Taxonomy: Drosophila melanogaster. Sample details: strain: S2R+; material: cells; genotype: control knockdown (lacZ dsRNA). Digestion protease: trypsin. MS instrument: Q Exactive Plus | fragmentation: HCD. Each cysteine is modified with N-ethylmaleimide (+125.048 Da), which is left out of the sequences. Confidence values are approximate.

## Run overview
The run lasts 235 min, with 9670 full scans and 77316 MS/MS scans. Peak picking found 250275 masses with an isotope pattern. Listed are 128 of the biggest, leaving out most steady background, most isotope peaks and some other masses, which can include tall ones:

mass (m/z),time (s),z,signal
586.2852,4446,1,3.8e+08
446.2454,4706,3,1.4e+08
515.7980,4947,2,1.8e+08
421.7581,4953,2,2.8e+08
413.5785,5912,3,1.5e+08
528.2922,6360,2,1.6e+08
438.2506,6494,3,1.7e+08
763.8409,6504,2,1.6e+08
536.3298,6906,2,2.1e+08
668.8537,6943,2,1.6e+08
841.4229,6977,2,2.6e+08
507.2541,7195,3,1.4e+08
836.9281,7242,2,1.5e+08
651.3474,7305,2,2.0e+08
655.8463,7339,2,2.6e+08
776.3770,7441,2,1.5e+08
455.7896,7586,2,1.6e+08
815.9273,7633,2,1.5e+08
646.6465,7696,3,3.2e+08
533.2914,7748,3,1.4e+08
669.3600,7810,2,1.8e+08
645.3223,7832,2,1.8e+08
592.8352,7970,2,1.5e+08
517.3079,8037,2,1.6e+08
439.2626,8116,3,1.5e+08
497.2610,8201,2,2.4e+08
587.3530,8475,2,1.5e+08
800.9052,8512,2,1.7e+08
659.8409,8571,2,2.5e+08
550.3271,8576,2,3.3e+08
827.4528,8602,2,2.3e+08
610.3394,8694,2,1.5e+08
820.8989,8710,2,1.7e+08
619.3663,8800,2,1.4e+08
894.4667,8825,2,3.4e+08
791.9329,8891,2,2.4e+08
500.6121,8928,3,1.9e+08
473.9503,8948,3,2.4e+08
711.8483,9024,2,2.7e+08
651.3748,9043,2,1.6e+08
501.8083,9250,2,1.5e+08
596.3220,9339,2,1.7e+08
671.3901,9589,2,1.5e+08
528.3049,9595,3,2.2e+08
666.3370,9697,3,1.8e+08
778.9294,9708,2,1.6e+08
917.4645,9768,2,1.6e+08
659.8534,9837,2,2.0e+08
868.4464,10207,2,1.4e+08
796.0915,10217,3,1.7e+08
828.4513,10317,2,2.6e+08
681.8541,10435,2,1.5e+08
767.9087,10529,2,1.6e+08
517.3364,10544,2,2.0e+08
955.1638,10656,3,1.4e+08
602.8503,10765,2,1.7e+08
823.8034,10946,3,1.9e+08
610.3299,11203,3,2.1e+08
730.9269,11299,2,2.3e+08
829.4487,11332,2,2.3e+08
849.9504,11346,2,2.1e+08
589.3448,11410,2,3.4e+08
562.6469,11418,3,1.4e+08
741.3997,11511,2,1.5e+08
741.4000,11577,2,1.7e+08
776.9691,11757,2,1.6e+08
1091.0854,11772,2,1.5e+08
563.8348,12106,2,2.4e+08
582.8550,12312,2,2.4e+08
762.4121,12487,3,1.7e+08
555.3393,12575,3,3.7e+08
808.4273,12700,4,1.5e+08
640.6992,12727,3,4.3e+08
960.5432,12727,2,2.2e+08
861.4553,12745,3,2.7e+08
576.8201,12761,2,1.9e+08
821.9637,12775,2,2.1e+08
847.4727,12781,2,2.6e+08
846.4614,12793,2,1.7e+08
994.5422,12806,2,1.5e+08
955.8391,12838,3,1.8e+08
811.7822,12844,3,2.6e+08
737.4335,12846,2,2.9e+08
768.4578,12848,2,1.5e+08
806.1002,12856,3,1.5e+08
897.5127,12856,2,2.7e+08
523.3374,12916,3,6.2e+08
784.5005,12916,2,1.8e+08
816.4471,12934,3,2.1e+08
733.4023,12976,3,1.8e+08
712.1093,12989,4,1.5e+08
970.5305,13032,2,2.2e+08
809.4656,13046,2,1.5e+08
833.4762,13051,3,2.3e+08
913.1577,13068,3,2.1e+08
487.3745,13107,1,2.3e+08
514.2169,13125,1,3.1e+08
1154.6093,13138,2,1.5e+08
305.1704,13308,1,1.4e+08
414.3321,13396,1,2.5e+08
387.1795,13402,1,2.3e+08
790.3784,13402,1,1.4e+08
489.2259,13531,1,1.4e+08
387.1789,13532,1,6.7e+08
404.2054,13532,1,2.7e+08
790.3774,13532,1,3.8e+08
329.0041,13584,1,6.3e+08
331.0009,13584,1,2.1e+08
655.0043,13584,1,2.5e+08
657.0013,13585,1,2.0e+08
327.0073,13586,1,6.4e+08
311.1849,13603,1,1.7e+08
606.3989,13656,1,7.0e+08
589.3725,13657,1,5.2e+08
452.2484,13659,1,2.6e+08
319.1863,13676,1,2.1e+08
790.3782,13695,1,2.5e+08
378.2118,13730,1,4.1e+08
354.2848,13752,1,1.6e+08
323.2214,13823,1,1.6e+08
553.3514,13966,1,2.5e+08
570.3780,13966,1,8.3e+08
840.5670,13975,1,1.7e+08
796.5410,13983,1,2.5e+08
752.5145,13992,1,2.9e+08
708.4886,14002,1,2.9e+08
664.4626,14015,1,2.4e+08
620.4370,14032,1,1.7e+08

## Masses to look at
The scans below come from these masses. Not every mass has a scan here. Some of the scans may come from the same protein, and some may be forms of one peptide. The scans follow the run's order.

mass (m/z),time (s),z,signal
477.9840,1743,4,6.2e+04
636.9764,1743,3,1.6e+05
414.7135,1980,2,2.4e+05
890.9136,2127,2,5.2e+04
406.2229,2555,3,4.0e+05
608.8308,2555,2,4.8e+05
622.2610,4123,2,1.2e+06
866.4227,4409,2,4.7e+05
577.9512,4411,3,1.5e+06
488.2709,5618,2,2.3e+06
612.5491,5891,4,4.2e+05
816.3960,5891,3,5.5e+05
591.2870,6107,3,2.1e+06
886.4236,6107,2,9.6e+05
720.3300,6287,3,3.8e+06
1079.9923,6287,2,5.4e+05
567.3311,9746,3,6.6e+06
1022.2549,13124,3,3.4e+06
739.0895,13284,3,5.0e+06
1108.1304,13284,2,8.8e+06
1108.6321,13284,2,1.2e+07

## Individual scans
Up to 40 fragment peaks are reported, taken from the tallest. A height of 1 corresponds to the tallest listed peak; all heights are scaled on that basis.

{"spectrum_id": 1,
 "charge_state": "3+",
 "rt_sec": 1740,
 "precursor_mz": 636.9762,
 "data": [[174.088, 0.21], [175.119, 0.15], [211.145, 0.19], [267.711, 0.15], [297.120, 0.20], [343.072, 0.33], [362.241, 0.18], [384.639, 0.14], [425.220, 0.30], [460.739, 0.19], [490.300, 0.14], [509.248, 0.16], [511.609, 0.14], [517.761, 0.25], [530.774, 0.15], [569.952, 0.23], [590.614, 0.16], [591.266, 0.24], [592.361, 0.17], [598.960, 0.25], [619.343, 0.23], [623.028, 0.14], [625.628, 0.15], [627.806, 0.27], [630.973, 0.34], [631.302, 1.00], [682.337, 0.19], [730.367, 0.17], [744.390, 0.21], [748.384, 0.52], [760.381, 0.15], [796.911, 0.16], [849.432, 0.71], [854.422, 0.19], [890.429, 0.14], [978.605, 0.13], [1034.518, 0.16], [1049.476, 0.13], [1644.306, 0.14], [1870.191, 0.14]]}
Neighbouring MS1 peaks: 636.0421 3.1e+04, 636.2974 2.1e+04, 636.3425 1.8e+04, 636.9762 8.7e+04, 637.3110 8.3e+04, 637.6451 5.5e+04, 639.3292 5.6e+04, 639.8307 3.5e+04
Possible identities:
  NSDKTTLDNATEEQSKK	0.99
Labelled peaks:
ion	m/z
a(2)	174.088
y(3)	362.241
y(7)^2	425.220
y(8)^2	460.739
y(4)	490.300
y(9)-17^2	509.248
y(9)^2	517.761
y(15)^3	569.952
y(16)^3	598.960
y(5)	619.343
parent-18^3	630.973
parent-17^3	631.302
y(12)^2	682.337
y(6)-18	730.367
y(6)	748.384
b(7)	760.381
y(14)^2	796.911
y(7)	849.432
y(15)^2	854.422
y(9)	1034.518

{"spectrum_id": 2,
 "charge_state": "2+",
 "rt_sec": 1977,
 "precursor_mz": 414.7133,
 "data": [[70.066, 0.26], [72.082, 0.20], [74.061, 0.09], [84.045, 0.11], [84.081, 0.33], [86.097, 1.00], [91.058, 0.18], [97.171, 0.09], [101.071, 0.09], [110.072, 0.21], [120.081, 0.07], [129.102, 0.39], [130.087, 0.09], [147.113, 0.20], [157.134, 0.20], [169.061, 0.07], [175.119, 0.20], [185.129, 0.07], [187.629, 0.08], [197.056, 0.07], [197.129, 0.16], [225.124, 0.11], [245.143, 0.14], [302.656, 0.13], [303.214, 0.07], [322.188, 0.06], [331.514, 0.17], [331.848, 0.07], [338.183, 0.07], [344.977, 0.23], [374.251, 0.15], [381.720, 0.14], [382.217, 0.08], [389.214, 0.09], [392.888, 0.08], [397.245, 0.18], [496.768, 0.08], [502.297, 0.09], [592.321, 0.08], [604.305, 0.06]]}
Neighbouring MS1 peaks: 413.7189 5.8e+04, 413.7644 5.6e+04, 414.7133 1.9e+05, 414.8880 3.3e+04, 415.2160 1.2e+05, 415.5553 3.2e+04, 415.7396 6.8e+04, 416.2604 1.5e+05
Possible identities:
  [Gln->pyro-Glu]-QLDDAKR	0.99
Labelled peaks:
ion	m/z
a(1)	84.045
immonium K-17	84.081
immonium L/I	86.097
immonium Q	101.071
y(1)	175.119
a(2)	197.129
b(2)	225.124
y(4)^2	245.143
y(5)^2	302.656
y(2)	303.214
y(3)	374.251
y(5)	604.305
Likely interfering peptide: ALHAQAM[Oxidation]INQK (3+), giving y(1) 147.113, b(2) 185.129, b(3) 322.188, y(3) 389.214, y(4) 502.297, b(6) 592.321

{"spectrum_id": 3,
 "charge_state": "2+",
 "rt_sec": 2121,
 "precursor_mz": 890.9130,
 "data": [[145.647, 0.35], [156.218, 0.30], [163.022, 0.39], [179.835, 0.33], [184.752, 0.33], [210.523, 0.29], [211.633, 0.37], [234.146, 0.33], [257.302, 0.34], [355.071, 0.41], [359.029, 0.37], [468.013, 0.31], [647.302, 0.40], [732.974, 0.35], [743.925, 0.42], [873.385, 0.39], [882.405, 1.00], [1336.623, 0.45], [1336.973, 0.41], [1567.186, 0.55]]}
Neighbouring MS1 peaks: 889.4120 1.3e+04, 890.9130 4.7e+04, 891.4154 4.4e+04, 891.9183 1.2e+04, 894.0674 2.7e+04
Possible identities:
  NSDKTTLDNATEEQSK	0.60
Labelled peaks:
ion	m/z
y(2)	234.146
b(6)	647.302
parent-17^2	882.405
y(12)	1336.623

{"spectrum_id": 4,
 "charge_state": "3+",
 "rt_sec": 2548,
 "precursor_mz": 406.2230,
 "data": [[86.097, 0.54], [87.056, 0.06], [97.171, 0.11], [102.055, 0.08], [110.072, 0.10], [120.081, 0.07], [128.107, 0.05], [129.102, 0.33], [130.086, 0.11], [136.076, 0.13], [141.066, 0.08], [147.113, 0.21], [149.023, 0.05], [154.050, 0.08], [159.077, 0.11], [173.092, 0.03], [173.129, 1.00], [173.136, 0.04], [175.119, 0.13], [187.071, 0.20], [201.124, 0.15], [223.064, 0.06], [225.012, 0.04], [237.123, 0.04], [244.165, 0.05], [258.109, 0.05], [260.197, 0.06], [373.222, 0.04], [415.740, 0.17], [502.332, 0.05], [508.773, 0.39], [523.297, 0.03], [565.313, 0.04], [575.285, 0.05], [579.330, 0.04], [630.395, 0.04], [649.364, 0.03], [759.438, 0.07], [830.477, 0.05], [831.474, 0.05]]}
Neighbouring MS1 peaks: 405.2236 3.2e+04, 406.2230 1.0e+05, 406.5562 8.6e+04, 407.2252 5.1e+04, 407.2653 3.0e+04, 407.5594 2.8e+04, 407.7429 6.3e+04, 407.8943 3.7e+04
Possible identities:
  SLGEAEQNKLK	0.99
Labelled peaks:
ion	m/z
immonium L/I	86.097
immonium N	87.056
immonium E	102.055
y(1)-18	129.102
y(1)-17	130.086
y(1)	147.113
int. GE-28	159.077
a(2)	173.129
int. GE	187.071
b(2)	201.124
int. EQ	258.109
y(2)	260.197
y(7)^2	415.740
y(4)	502.332
y(9)^2	508.773
y(10)^2	565.313
y(5)	630.395
y(6)	759.438
y(7)	830.477

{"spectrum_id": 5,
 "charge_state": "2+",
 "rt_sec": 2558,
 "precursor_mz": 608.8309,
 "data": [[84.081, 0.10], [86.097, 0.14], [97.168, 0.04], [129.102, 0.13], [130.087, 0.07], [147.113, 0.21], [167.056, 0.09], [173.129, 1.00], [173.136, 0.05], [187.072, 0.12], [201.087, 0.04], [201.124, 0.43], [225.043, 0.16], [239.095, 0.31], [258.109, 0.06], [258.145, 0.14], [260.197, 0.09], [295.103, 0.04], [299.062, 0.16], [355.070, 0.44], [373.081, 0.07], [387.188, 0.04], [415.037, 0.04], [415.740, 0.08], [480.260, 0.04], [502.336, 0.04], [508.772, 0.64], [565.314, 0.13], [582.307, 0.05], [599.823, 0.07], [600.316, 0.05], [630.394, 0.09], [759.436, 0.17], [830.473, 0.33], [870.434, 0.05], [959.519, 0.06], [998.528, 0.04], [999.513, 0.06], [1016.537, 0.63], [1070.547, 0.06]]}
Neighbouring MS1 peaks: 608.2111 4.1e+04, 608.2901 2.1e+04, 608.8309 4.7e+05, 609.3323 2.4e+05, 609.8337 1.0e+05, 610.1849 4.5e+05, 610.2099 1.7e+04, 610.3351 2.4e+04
The same neutral mass as scan 4, at another charge and at about the same time. The peaks in common include that scan's y(2), y(4), y(5), y(6), y(7), y(7)^2, y(9)^2 and y(10)^2.
Possible identities:
  SLGEAEQNKLK	0.99
Labelled peaks:
ion	m/z
immonium K-17	84.081
immonium L/I	86.097
y(1)-18	129.102
y(1)-17	130.087
y(1)	147.113
a(2)	173.129
int. GE	187.072
int. EA	201.087
b(2)	201.124
int. EQ	258.109
b(3)	258.145
y(2)	260.197
b(4)	387.188
y(7)^2	415.740
y(8)^2	480.260
y(4)	502.336
y(9)^2	508.772
y(10)^2	565.314
parent-18^2	599.823
parent-17^2	600.316
y(5)	630.394
y(6)	759.436
y(7)	830.473
y(8)	959.519
y(9)-18	998.528
y(9)-17	999.513
y(9)	1016.537
b(10)	1070.547

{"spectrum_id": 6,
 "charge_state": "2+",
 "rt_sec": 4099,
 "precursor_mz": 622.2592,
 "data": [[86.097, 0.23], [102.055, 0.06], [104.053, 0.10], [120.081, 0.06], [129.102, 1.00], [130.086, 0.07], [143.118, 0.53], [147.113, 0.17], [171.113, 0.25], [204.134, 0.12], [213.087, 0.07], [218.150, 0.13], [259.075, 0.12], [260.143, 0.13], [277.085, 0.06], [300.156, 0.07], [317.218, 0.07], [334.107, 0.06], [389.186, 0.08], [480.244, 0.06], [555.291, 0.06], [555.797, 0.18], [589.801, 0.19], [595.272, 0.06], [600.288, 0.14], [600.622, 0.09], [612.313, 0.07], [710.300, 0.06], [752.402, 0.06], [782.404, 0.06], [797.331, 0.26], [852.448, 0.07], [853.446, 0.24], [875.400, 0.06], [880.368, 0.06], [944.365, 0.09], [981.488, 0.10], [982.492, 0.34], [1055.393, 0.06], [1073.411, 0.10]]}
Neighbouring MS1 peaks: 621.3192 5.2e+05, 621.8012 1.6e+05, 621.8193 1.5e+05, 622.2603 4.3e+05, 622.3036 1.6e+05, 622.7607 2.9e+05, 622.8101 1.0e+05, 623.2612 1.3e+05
Possible identities:
  GIEM[Oxidation]SDDFDAK	0.99
Labelled peaks:
ion	m/z
immonium L/I	86.097
immonium E	102.055
immonium M	104.053
immonium F	120.081
y(1)-18	129.102
y(1)-17	130.086
a(2)	143.118
y(1)	147.113
b(2)	171.113
y(2)	218.150
b(3)	300.156
y(4)	480.244
y(5)	595.272
y(6)	710.300
y(7)	797.331
y(8)-64	880.368
y(8)	944.365
y(9)-18	1055.393
y(9)	1073.411
Likely interfering peptide: MKETAEAYLGK (2+), giving y(2) 204.134, b(2) 260.143, y(3) 317.218, b(3) 389.186, y(8) 852.448, y(9) 981.488

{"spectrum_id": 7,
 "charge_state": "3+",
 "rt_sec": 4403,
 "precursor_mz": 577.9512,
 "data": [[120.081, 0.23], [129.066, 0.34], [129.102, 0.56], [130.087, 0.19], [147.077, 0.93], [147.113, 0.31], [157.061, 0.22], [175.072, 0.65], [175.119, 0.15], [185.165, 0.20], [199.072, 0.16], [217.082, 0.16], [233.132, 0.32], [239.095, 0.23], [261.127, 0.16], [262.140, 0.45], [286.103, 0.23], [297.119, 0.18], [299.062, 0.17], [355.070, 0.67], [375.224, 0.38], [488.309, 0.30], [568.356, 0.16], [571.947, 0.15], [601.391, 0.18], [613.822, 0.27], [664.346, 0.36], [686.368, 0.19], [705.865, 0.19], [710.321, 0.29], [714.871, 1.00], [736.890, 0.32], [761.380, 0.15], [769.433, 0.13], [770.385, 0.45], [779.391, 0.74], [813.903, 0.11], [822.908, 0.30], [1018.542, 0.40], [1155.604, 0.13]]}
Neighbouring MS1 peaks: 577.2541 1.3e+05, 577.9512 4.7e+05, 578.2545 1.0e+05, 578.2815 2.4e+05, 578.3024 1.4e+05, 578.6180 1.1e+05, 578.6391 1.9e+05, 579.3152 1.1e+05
Possible identities:
  SSETTAHSNSEILLDK	0.99
Labelled peaks:
ion	m/z
y(1)-18	129.102
y(1)-17	130.087
a(2)	147.077
y(1)	147.113
b(2)-18	157.061
b(2)	175.072
int. SE-18	199.072
int. SE	217.082
y(2)	262.140
b(3)-18	286.103
y(3)	375.224
y(4)	488.309
parent-18^3	571.947
y(5)	601.391
y(11)^2	613.822
y(12)^2	664.346
y(13)-18^2	705.865
y(13)^2	714.871
y(14)-18^2	770.385
y(14)^2	779.391
y(15)-18^2	813.903
y(15)^2	822.908
y(9)	1018.542
y(10)	1155.604

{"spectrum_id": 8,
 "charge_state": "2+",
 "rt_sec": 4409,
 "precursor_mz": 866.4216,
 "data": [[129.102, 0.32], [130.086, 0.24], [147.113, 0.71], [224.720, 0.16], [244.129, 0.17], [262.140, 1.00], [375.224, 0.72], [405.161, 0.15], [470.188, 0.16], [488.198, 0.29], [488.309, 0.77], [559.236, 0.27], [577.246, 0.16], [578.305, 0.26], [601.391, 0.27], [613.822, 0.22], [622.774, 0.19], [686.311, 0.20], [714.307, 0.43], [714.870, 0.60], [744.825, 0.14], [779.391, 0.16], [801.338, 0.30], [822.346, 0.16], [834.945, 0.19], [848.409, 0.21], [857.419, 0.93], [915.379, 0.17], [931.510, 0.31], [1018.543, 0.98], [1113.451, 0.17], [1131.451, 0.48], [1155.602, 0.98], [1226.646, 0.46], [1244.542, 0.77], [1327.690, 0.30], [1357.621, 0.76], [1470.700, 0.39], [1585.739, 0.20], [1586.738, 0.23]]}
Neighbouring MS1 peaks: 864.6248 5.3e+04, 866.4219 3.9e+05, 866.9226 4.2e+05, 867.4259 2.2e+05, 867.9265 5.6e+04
The same neutral mass as scan 7, at another charge and at about the same time. The peaks in common include that scan's y(3), y(4), y(5), y(9), y(10), y(11)^2, y(13)^2 and y(14)^2.
Possible identities:
  SSETTAHSNSEILLDK	0.99
Labelled peaks:
ion	m/z
y(1)-18	129.102
y(1)-17	130.086
y(1)	147.113
y(2)-18	244.129
y(2)	262.140
y(3)	375.224
b(4)	405.161
b(5)-18	488.198
y(4)	488.309
b(6)-18	559.236
b(6)	577.246
y(10)^2	578.305
y(5)	601.391
y(11)^2	613.822
b(12)^2	622.774
a(7)	686.311
b(7)	714.307
y(13)^2	714.870
y(14)^2	779.391
b(8)	801.338
parent-18^2	857.419
b(9)	915.379
y(8)	931.510
y(9)	1018.543
b(11)-18	1113.451
b(11)	1131.451
y(10)	1155.602
y(11)	1226.646
b(12)	1244.542
y(12)	1327.690
b(13)	1357.621
b(14)	1470.700
b(15)	1585.739
b(15) M+1	1586.738

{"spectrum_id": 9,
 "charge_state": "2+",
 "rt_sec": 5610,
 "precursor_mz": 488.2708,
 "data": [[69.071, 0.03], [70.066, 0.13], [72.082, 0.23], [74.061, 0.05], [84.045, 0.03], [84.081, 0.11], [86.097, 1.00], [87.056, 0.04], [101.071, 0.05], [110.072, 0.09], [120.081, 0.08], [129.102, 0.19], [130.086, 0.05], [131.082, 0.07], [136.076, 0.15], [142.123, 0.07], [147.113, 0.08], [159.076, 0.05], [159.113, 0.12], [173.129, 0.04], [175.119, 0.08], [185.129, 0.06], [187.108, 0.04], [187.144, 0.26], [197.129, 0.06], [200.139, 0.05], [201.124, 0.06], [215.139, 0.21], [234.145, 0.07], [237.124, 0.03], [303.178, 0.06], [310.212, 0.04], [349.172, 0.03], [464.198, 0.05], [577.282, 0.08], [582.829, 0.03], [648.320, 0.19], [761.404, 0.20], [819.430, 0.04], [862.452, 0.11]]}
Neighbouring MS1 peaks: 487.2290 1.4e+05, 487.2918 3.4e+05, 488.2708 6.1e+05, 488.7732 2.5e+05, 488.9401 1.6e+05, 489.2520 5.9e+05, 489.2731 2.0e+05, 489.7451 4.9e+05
Possible identities:
  ITIAIDDSK	0.99
Labelled peaks:
ion	m/z
immonium T	74.061
immonium K-17	84.081
immonium L/I	86.097
y(1)-18	129.102
y(1)-17	130.086
y(1)	147.113
int. IA	185.129
a(2)	187.144
b(2)-18	197.129
b(2)	215.139
y(2)	234.145
b(3)-18	310.212
y(3)	349.172
y(4)	464.198
y(5)	577.282
y(6)	648.320
y(7)	761.404
y(8)	862.452

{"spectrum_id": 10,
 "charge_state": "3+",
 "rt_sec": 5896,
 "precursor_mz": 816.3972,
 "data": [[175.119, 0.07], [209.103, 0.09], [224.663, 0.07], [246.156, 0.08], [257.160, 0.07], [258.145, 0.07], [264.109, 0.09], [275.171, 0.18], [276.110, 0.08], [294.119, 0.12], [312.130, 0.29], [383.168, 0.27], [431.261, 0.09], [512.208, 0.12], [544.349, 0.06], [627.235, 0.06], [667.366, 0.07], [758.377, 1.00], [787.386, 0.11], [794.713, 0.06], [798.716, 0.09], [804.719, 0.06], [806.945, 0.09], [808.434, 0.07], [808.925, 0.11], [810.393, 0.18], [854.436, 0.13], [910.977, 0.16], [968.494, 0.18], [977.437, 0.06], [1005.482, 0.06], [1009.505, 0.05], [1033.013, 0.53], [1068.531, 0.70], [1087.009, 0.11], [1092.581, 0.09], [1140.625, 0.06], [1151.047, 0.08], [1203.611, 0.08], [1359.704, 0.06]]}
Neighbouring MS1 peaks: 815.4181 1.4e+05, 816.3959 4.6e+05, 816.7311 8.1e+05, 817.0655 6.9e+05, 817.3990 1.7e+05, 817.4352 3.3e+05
Possible identities:
  SSHAEDLSSAEQIELRQQYQK	0.99
Labelled peaks:
ion	m/z
int. HA	209.103
y(2)-18	257.160
y(2)-17	258.145
y(2)	275.171
b(3)-18	294.119
b(3)	312.130
b(4)	383.168
b(5)	512.208
b(6)	627.235
y(10)^2	667.366
y(19)^3	758.377
y(20)^3	787.386
parent-18^3	810.393
y(14)^2	854.436
y(15)^2	910.977
y(16)^2	968.494
b(18)^2	1005.482
y(17)^2	1033.013
y(18)^2	1068.531
b(19)^2	1087.009
y(8)	1092.581
b(20)^2	1151.047

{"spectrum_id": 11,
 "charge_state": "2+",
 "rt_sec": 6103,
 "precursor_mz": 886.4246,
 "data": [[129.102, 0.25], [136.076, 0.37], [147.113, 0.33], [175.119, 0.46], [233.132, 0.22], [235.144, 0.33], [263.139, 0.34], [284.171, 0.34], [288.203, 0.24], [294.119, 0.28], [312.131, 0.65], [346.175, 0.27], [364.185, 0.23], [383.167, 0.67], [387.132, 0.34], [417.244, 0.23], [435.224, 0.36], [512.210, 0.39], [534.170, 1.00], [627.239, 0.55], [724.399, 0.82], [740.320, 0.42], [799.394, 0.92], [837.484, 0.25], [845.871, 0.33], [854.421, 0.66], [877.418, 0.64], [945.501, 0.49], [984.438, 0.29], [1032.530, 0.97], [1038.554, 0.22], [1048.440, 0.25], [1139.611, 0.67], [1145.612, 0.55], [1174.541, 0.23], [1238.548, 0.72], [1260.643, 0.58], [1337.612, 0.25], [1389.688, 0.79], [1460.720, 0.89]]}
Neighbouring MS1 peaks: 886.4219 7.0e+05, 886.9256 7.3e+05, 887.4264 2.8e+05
Compared with scan 10, the neutral mass is about 675.34 Da lighter. The peaks in common include that scan's b(3), b(4), b(5) and b(6). Moved by the same mass: that scan's y(8) to 417.244 (y(3) here).
Possible identities:
  SSHAEDLSSAEQIELR	0.99
Labelled peaks:
ion	m/z
y(1)	175.119
y(2)	288.203
b(3)-18	294.119
b(3)	312.131
b(4)	383.167
y(3)	417.244
b(5)	512.210
b(6)	627.239
b(7)	740.320
y(14)^2	799.394
parent-18^2	877.418
y(8)	945.501
y(9)	1032.530
y(10)	1145.612
y(11)	1260.643
y(12)	1389.688
y(13)	1460.720
Likely interfering peptide: VYTAVNNNTGELMAM[Oxidation]K (2+), giving y(1) 147.113, b(2) 263.139, b(3) 364.185, b(4) 435.224, y(11) 1238.548, y(12) 1337.612

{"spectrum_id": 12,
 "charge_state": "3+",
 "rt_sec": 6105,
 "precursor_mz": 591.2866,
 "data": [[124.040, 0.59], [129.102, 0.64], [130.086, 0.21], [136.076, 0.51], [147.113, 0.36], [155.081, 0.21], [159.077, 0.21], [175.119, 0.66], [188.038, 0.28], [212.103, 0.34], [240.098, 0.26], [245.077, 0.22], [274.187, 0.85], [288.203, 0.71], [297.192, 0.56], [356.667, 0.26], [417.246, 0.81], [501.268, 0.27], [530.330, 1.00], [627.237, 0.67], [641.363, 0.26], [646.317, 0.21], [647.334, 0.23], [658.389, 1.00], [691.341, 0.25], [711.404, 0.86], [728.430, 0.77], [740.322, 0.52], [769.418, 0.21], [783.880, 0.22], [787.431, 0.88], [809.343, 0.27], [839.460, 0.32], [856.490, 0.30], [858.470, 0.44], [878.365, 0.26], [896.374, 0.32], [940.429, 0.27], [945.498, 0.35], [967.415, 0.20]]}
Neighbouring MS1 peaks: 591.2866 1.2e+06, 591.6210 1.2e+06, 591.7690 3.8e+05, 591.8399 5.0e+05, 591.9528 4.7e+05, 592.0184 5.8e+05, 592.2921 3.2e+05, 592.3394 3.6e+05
Same neutral mass as scan 11, at another charge and at about the same time. Shared peaks include that scan's b(6), b(7), y(1), y(2), y(3) and y(8).
Possible identities:
  SSHAEDLSSAEQIELR	0.99
Labelled peaks:
ion	m/z
int. SA	159.077
y(1)	175.119
int. ED	245.077
y(2)	288.203
y(3)	417.246
y(4)	530.330
b(6)	627.237
y(5)-17	641.363
y(5)	658.389
b(7)	740.322
y(6)-18	769.418
y(6)	787.431
b(8)-18	809.343
y(7)	858.470
b(9)-18	896.374
y(8)	945.498
b(10)-18	967.415

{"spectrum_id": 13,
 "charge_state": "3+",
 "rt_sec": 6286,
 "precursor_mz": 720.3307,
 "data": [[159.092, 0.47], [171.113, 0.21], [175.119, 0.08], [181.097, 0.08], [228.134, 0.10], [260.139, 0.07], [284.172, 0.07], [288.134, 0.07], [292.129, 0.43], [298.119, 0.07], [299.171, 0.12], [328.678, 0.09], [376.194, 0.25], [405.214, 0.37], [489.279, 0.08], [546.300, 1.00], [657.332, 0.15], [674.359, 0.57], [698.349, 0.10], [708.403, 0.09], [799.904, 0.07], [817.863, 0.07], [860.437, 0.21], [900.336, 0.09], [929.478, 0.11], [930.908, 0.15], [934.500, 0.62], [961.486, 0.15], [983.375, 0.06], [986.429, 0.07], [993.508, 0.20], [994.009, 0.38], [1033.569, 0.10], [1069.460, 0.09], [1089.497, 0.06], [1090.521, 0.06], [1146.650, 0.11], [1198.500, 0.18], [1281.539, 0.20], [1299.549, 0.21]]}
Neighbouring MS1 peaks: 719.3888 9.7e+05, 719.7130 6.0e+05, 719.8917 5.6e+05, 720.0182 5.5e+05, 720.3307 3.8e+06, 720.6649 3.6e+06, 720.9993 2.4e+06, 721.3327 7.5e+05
Possible identities:
  VAQPEHEDYETWQGISNR	0.99
Labelled peaks:
ion	m/z
immonium W	159.092
b(2)	171.113
y(1)	175.119
int. TW-28	260.139
int. TW	288.134
b(3)	299.171
y(6)-18^2	328.678
y(3)	376.194
y(4)	489.279
y(5)	546.300
y(6)-17	657.332
y(6)	674.359
y(13)^2	817.863
y(7)	860.437
y(15)^2	930.908
y(8)	961.486
y(16)-17^2	986.429
b(9)	1069.460
y(9)	1090.521
b(10)	1198.500
b(11)-18	1281.539
b(11)	1299.549

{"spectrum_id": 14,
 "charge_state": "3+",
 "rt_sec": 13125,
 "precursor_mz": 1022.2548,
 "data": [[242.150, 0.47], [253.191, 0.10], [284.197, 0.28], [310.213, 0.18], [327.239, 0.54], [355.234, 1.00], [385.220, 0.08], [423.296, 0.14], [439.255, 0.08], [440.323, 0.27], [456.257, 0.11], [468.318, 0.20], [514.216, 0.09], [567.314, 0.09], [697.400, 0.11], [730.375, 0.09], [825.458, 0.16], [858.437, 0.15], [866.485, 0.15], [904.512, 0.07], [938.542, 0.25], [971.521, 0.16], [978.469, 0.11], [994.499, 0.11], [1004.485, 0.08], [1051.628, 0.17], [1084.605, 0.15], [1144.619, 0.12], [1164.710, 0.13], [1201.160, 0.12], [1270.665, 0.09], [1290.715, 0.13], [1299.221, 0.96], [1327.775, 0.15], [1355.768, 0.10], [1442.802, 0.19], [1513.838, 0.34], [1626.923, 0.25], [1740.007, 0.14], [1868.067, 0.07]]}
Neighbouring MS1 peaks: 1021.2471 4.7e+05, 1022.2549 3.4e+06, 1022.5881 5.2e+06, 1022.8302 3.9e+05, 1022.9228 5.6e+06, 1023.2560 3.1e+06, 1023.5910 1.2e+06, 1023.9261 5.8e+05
Possible identities:
  AIGLLPVLEQYQLLADYLLLQQLATHK	0.99
Labelled peaks:
ion	m/z
b(3)	242.150
int. IGL	284.197
int. LPV	310.213
a(4)	327.239
b(4)	355.234
y(3)	385.220
int. LLPV	423.296
int. PVLE	439.255
a(5)	440.323
y(4)	456.257
b(5)	468.318
int. PVLEQ	567.314
y(6)	697.400
int. PVLEQY	730.375
y(7)	825.458
y(8)	938.542
y(9)	1051.628
y(19)^2	1144.619
y(10)	1164.710
y(20)^2	1201.160
y(22)-17^2	1290.715
y(22)^2	1299.221
y(11)	1327.775
y(23)^2	1355.768
y(12)	1442.802
y(13)	1513.838
y(14)	1626.923
y(15)	1740.007
y(16)	1868.067

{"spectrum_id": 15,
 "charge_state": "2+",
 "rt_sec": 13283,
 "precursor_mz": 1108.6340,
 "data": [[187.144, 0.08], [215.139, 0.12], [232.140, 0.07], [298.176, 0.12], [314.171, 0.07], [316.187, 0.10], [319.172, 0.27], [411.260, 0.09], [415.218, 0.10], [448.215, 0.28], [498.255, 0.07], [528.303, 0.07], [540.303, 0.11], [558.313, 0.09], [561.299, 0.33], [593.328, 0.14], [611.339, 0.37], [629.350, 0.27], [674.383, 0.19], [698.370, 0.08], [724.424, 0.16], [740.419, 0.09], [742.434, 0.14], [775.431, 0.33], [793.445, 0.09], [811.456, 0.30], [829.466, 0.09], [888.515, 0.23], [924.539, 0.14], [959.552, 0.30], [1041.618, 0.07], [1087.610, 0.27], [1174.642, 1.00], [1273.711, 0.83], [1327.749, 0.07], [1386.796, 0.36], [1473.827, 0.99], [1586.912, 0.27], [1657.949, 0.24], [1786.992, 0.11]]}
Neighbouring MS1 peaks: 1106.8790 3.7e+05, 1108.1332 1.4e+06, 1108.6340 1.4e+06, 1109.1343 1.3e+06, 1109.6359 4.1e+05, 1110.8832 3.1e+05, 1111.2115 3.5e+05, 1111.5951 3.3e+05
Possible identities:
  TLTLEAISLVSQALTLLESGR picked at isotope +1	0.99
Labelled peaks:
ion	m/z
a(2)	187.144
b(2)	215.139
y(2)	232.140
b(3)-18	298.176
int. LEA	314.171
b(3)	316.187
y(3)	319.172
b(4)-18	411.260
int. TLEA	415.218
y(4)	448.215
b(5)-18	540.303
b(5)	558.313
y(5)	561.299
b(6)-18	611.339
b(6)	629.350
y(6)	674.383
b(7)-18	724.424
b(7)	742.434
y(7)	775.431
b(8)-18	811.456
b(8)	829.466
y(8)	888.515
b(9)-18	924.539
y(9)	959.552
b(10)	1041.618
y(10)	1087.610
y(11)	1174.642
y(12)	1273.711
b(13)	1327.749
y(13)	1386.796
y(14)	1473.827
y(15)	1586.912
y(16)	1657.949
y(17)	1786.992

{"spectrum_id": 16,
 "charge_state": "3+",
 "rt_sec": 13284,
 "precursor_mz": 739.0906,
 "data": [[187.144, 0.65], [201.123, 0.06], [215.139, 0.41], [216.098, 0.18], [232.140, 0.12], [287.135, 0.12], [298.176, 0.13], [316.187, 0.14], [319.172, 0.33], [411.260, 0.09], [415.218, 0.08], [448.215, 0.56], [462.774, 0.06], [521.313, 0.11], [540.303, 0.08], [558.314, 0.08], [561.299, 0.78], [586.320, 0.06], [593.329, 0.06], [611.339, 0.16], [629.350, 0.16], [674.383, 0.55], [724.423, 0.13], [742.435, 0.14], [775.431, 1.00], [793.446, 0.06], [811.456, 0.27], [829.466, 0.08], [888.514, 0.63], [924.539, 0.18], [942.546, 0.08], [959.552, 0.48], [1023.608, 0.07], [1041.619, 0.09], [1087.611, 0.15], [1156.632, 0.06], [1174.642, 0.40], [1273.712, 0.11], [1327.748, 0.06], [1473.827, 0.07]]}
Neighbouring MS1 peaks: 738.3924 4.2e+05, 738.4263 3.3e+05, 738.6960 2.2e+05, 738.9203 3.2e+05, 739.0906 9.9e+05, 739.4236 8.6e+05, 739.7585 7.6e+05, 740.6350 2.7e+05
Possible identities:
  TLTLEAISLVSQALTLLESGR	0.99
Labelled peaks:
ion	m/z
a(2)	187.144
int. IS	201.123
b(2)	215.139
y(4)-17^2	216.098
y(2)	232.140
int. SQA	287.135
b(3)-18	298.176
b(3)	316.187
y(3)	319.172
b(4)-18	411.260
int. TLEA	415.218
y(4)	448.215
b(5)-18	540.303
b(5)	558.314
y(5)	561.299
b(6)-18	611.339
b(6)	629.350
y(6)	674.383
b(7)-18	724.423
b(7)	742.435
y(7)	775.431
b(8)-18	811.456
b(8)	829.466
y(8)	888.514
b(9)-18	924.539
b(9)	942.546
y(9)	959.552
b(10)-18	1023.608
b(10)	1041.619
y(10)	1087.611
y(11)-18	1156.632
y(11)	1174.642
y(12)	1273.712
b(13)	1327.748
y(14)	1473.827

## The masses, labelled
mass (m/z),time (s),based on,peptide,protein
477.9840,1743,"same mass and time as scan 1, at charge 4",NSDKTTLDNATEEQSKK,Midasin (A8DYB0)
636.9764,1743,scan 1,NSDKTTLDNATEEQSKK,Midasin (A8DYB0)
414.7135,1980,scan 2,[Gln->pyro-Glu]-QLDDAKR,Midasin (A8DYB0)
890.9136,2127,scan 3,NSDKTTLDNATEEQSK (uncertain),"Midasin (A8DYB0), if the peptide is right"
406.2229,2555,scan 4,SLGEAEQNKLK,Midasin (A8DYB0)
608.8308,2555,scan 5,SLGEAEQNKLK,Midasin (A8DYB0)
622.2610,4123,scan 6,GIEM[Oxidation]SDDFDAK,Midasin (A8DYB0)
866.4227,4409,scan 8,SSETTAHSNSEILLDK,Midasin (A8DYB0)
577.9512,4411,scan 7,SSETTAHSNSEILLDK,Midasin (A8DYB0)
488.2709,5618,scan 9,ITIAIDDSK,Midasin (A8DYB0)
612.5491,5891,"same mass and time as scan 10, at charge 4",SSHAEDLSSAEQIELRQQYQK,Midasin (A8DYB0)
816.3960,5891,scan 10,SSHAEDLSSAEQIELRQQYQK,Midasin (A8DYB0)
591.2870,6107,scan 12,SSHAEDLSSAEQIELR,Midasin (A8DYB0)
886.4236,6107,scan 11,SSHAEDLSSAEQIELR,Midasin (A8DYB0)
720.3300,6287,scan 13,VAQPEHEDYETWQGISNR,Midasin (A8DYB0)
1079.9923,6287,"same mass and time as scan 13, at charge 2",VAQPEHEDYETWQGISNR,Midasin (A8DYB0)
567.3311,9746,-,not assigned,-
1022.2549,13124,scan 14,AIGLLPVLEQYQLLADYLLLQQLATHK,Midasin (A8DYB0)
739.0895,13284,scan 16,TLTLEAISLVSQALTLLESGR,Midasin (A8DYB0)
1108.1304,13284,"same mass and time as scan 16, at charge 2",TLTLEAISLVSQALTLLESGR,Midasin (A8DYB0)
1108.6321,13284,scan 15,TLTLEAISLVSQALTLLESGR picked at isotope +1,Midasin (A8DYB0)

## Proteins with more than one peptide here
- Scans 1, 2, 4, 5, 6, 7, 8, 9, 10, 11, 12, 13, 14, 15 and 16: 11 peptides of Midasin (Dmel\CG13185, A8DYB0). These scans cover residues 4543-4569, 4634-4640, 4660-4670, 5046-5056, 5097-5113, 5197-5233, 5240-5257, 5323-5331 and 5340-5360 of its 5526 residues. Scan 3 may belong here too.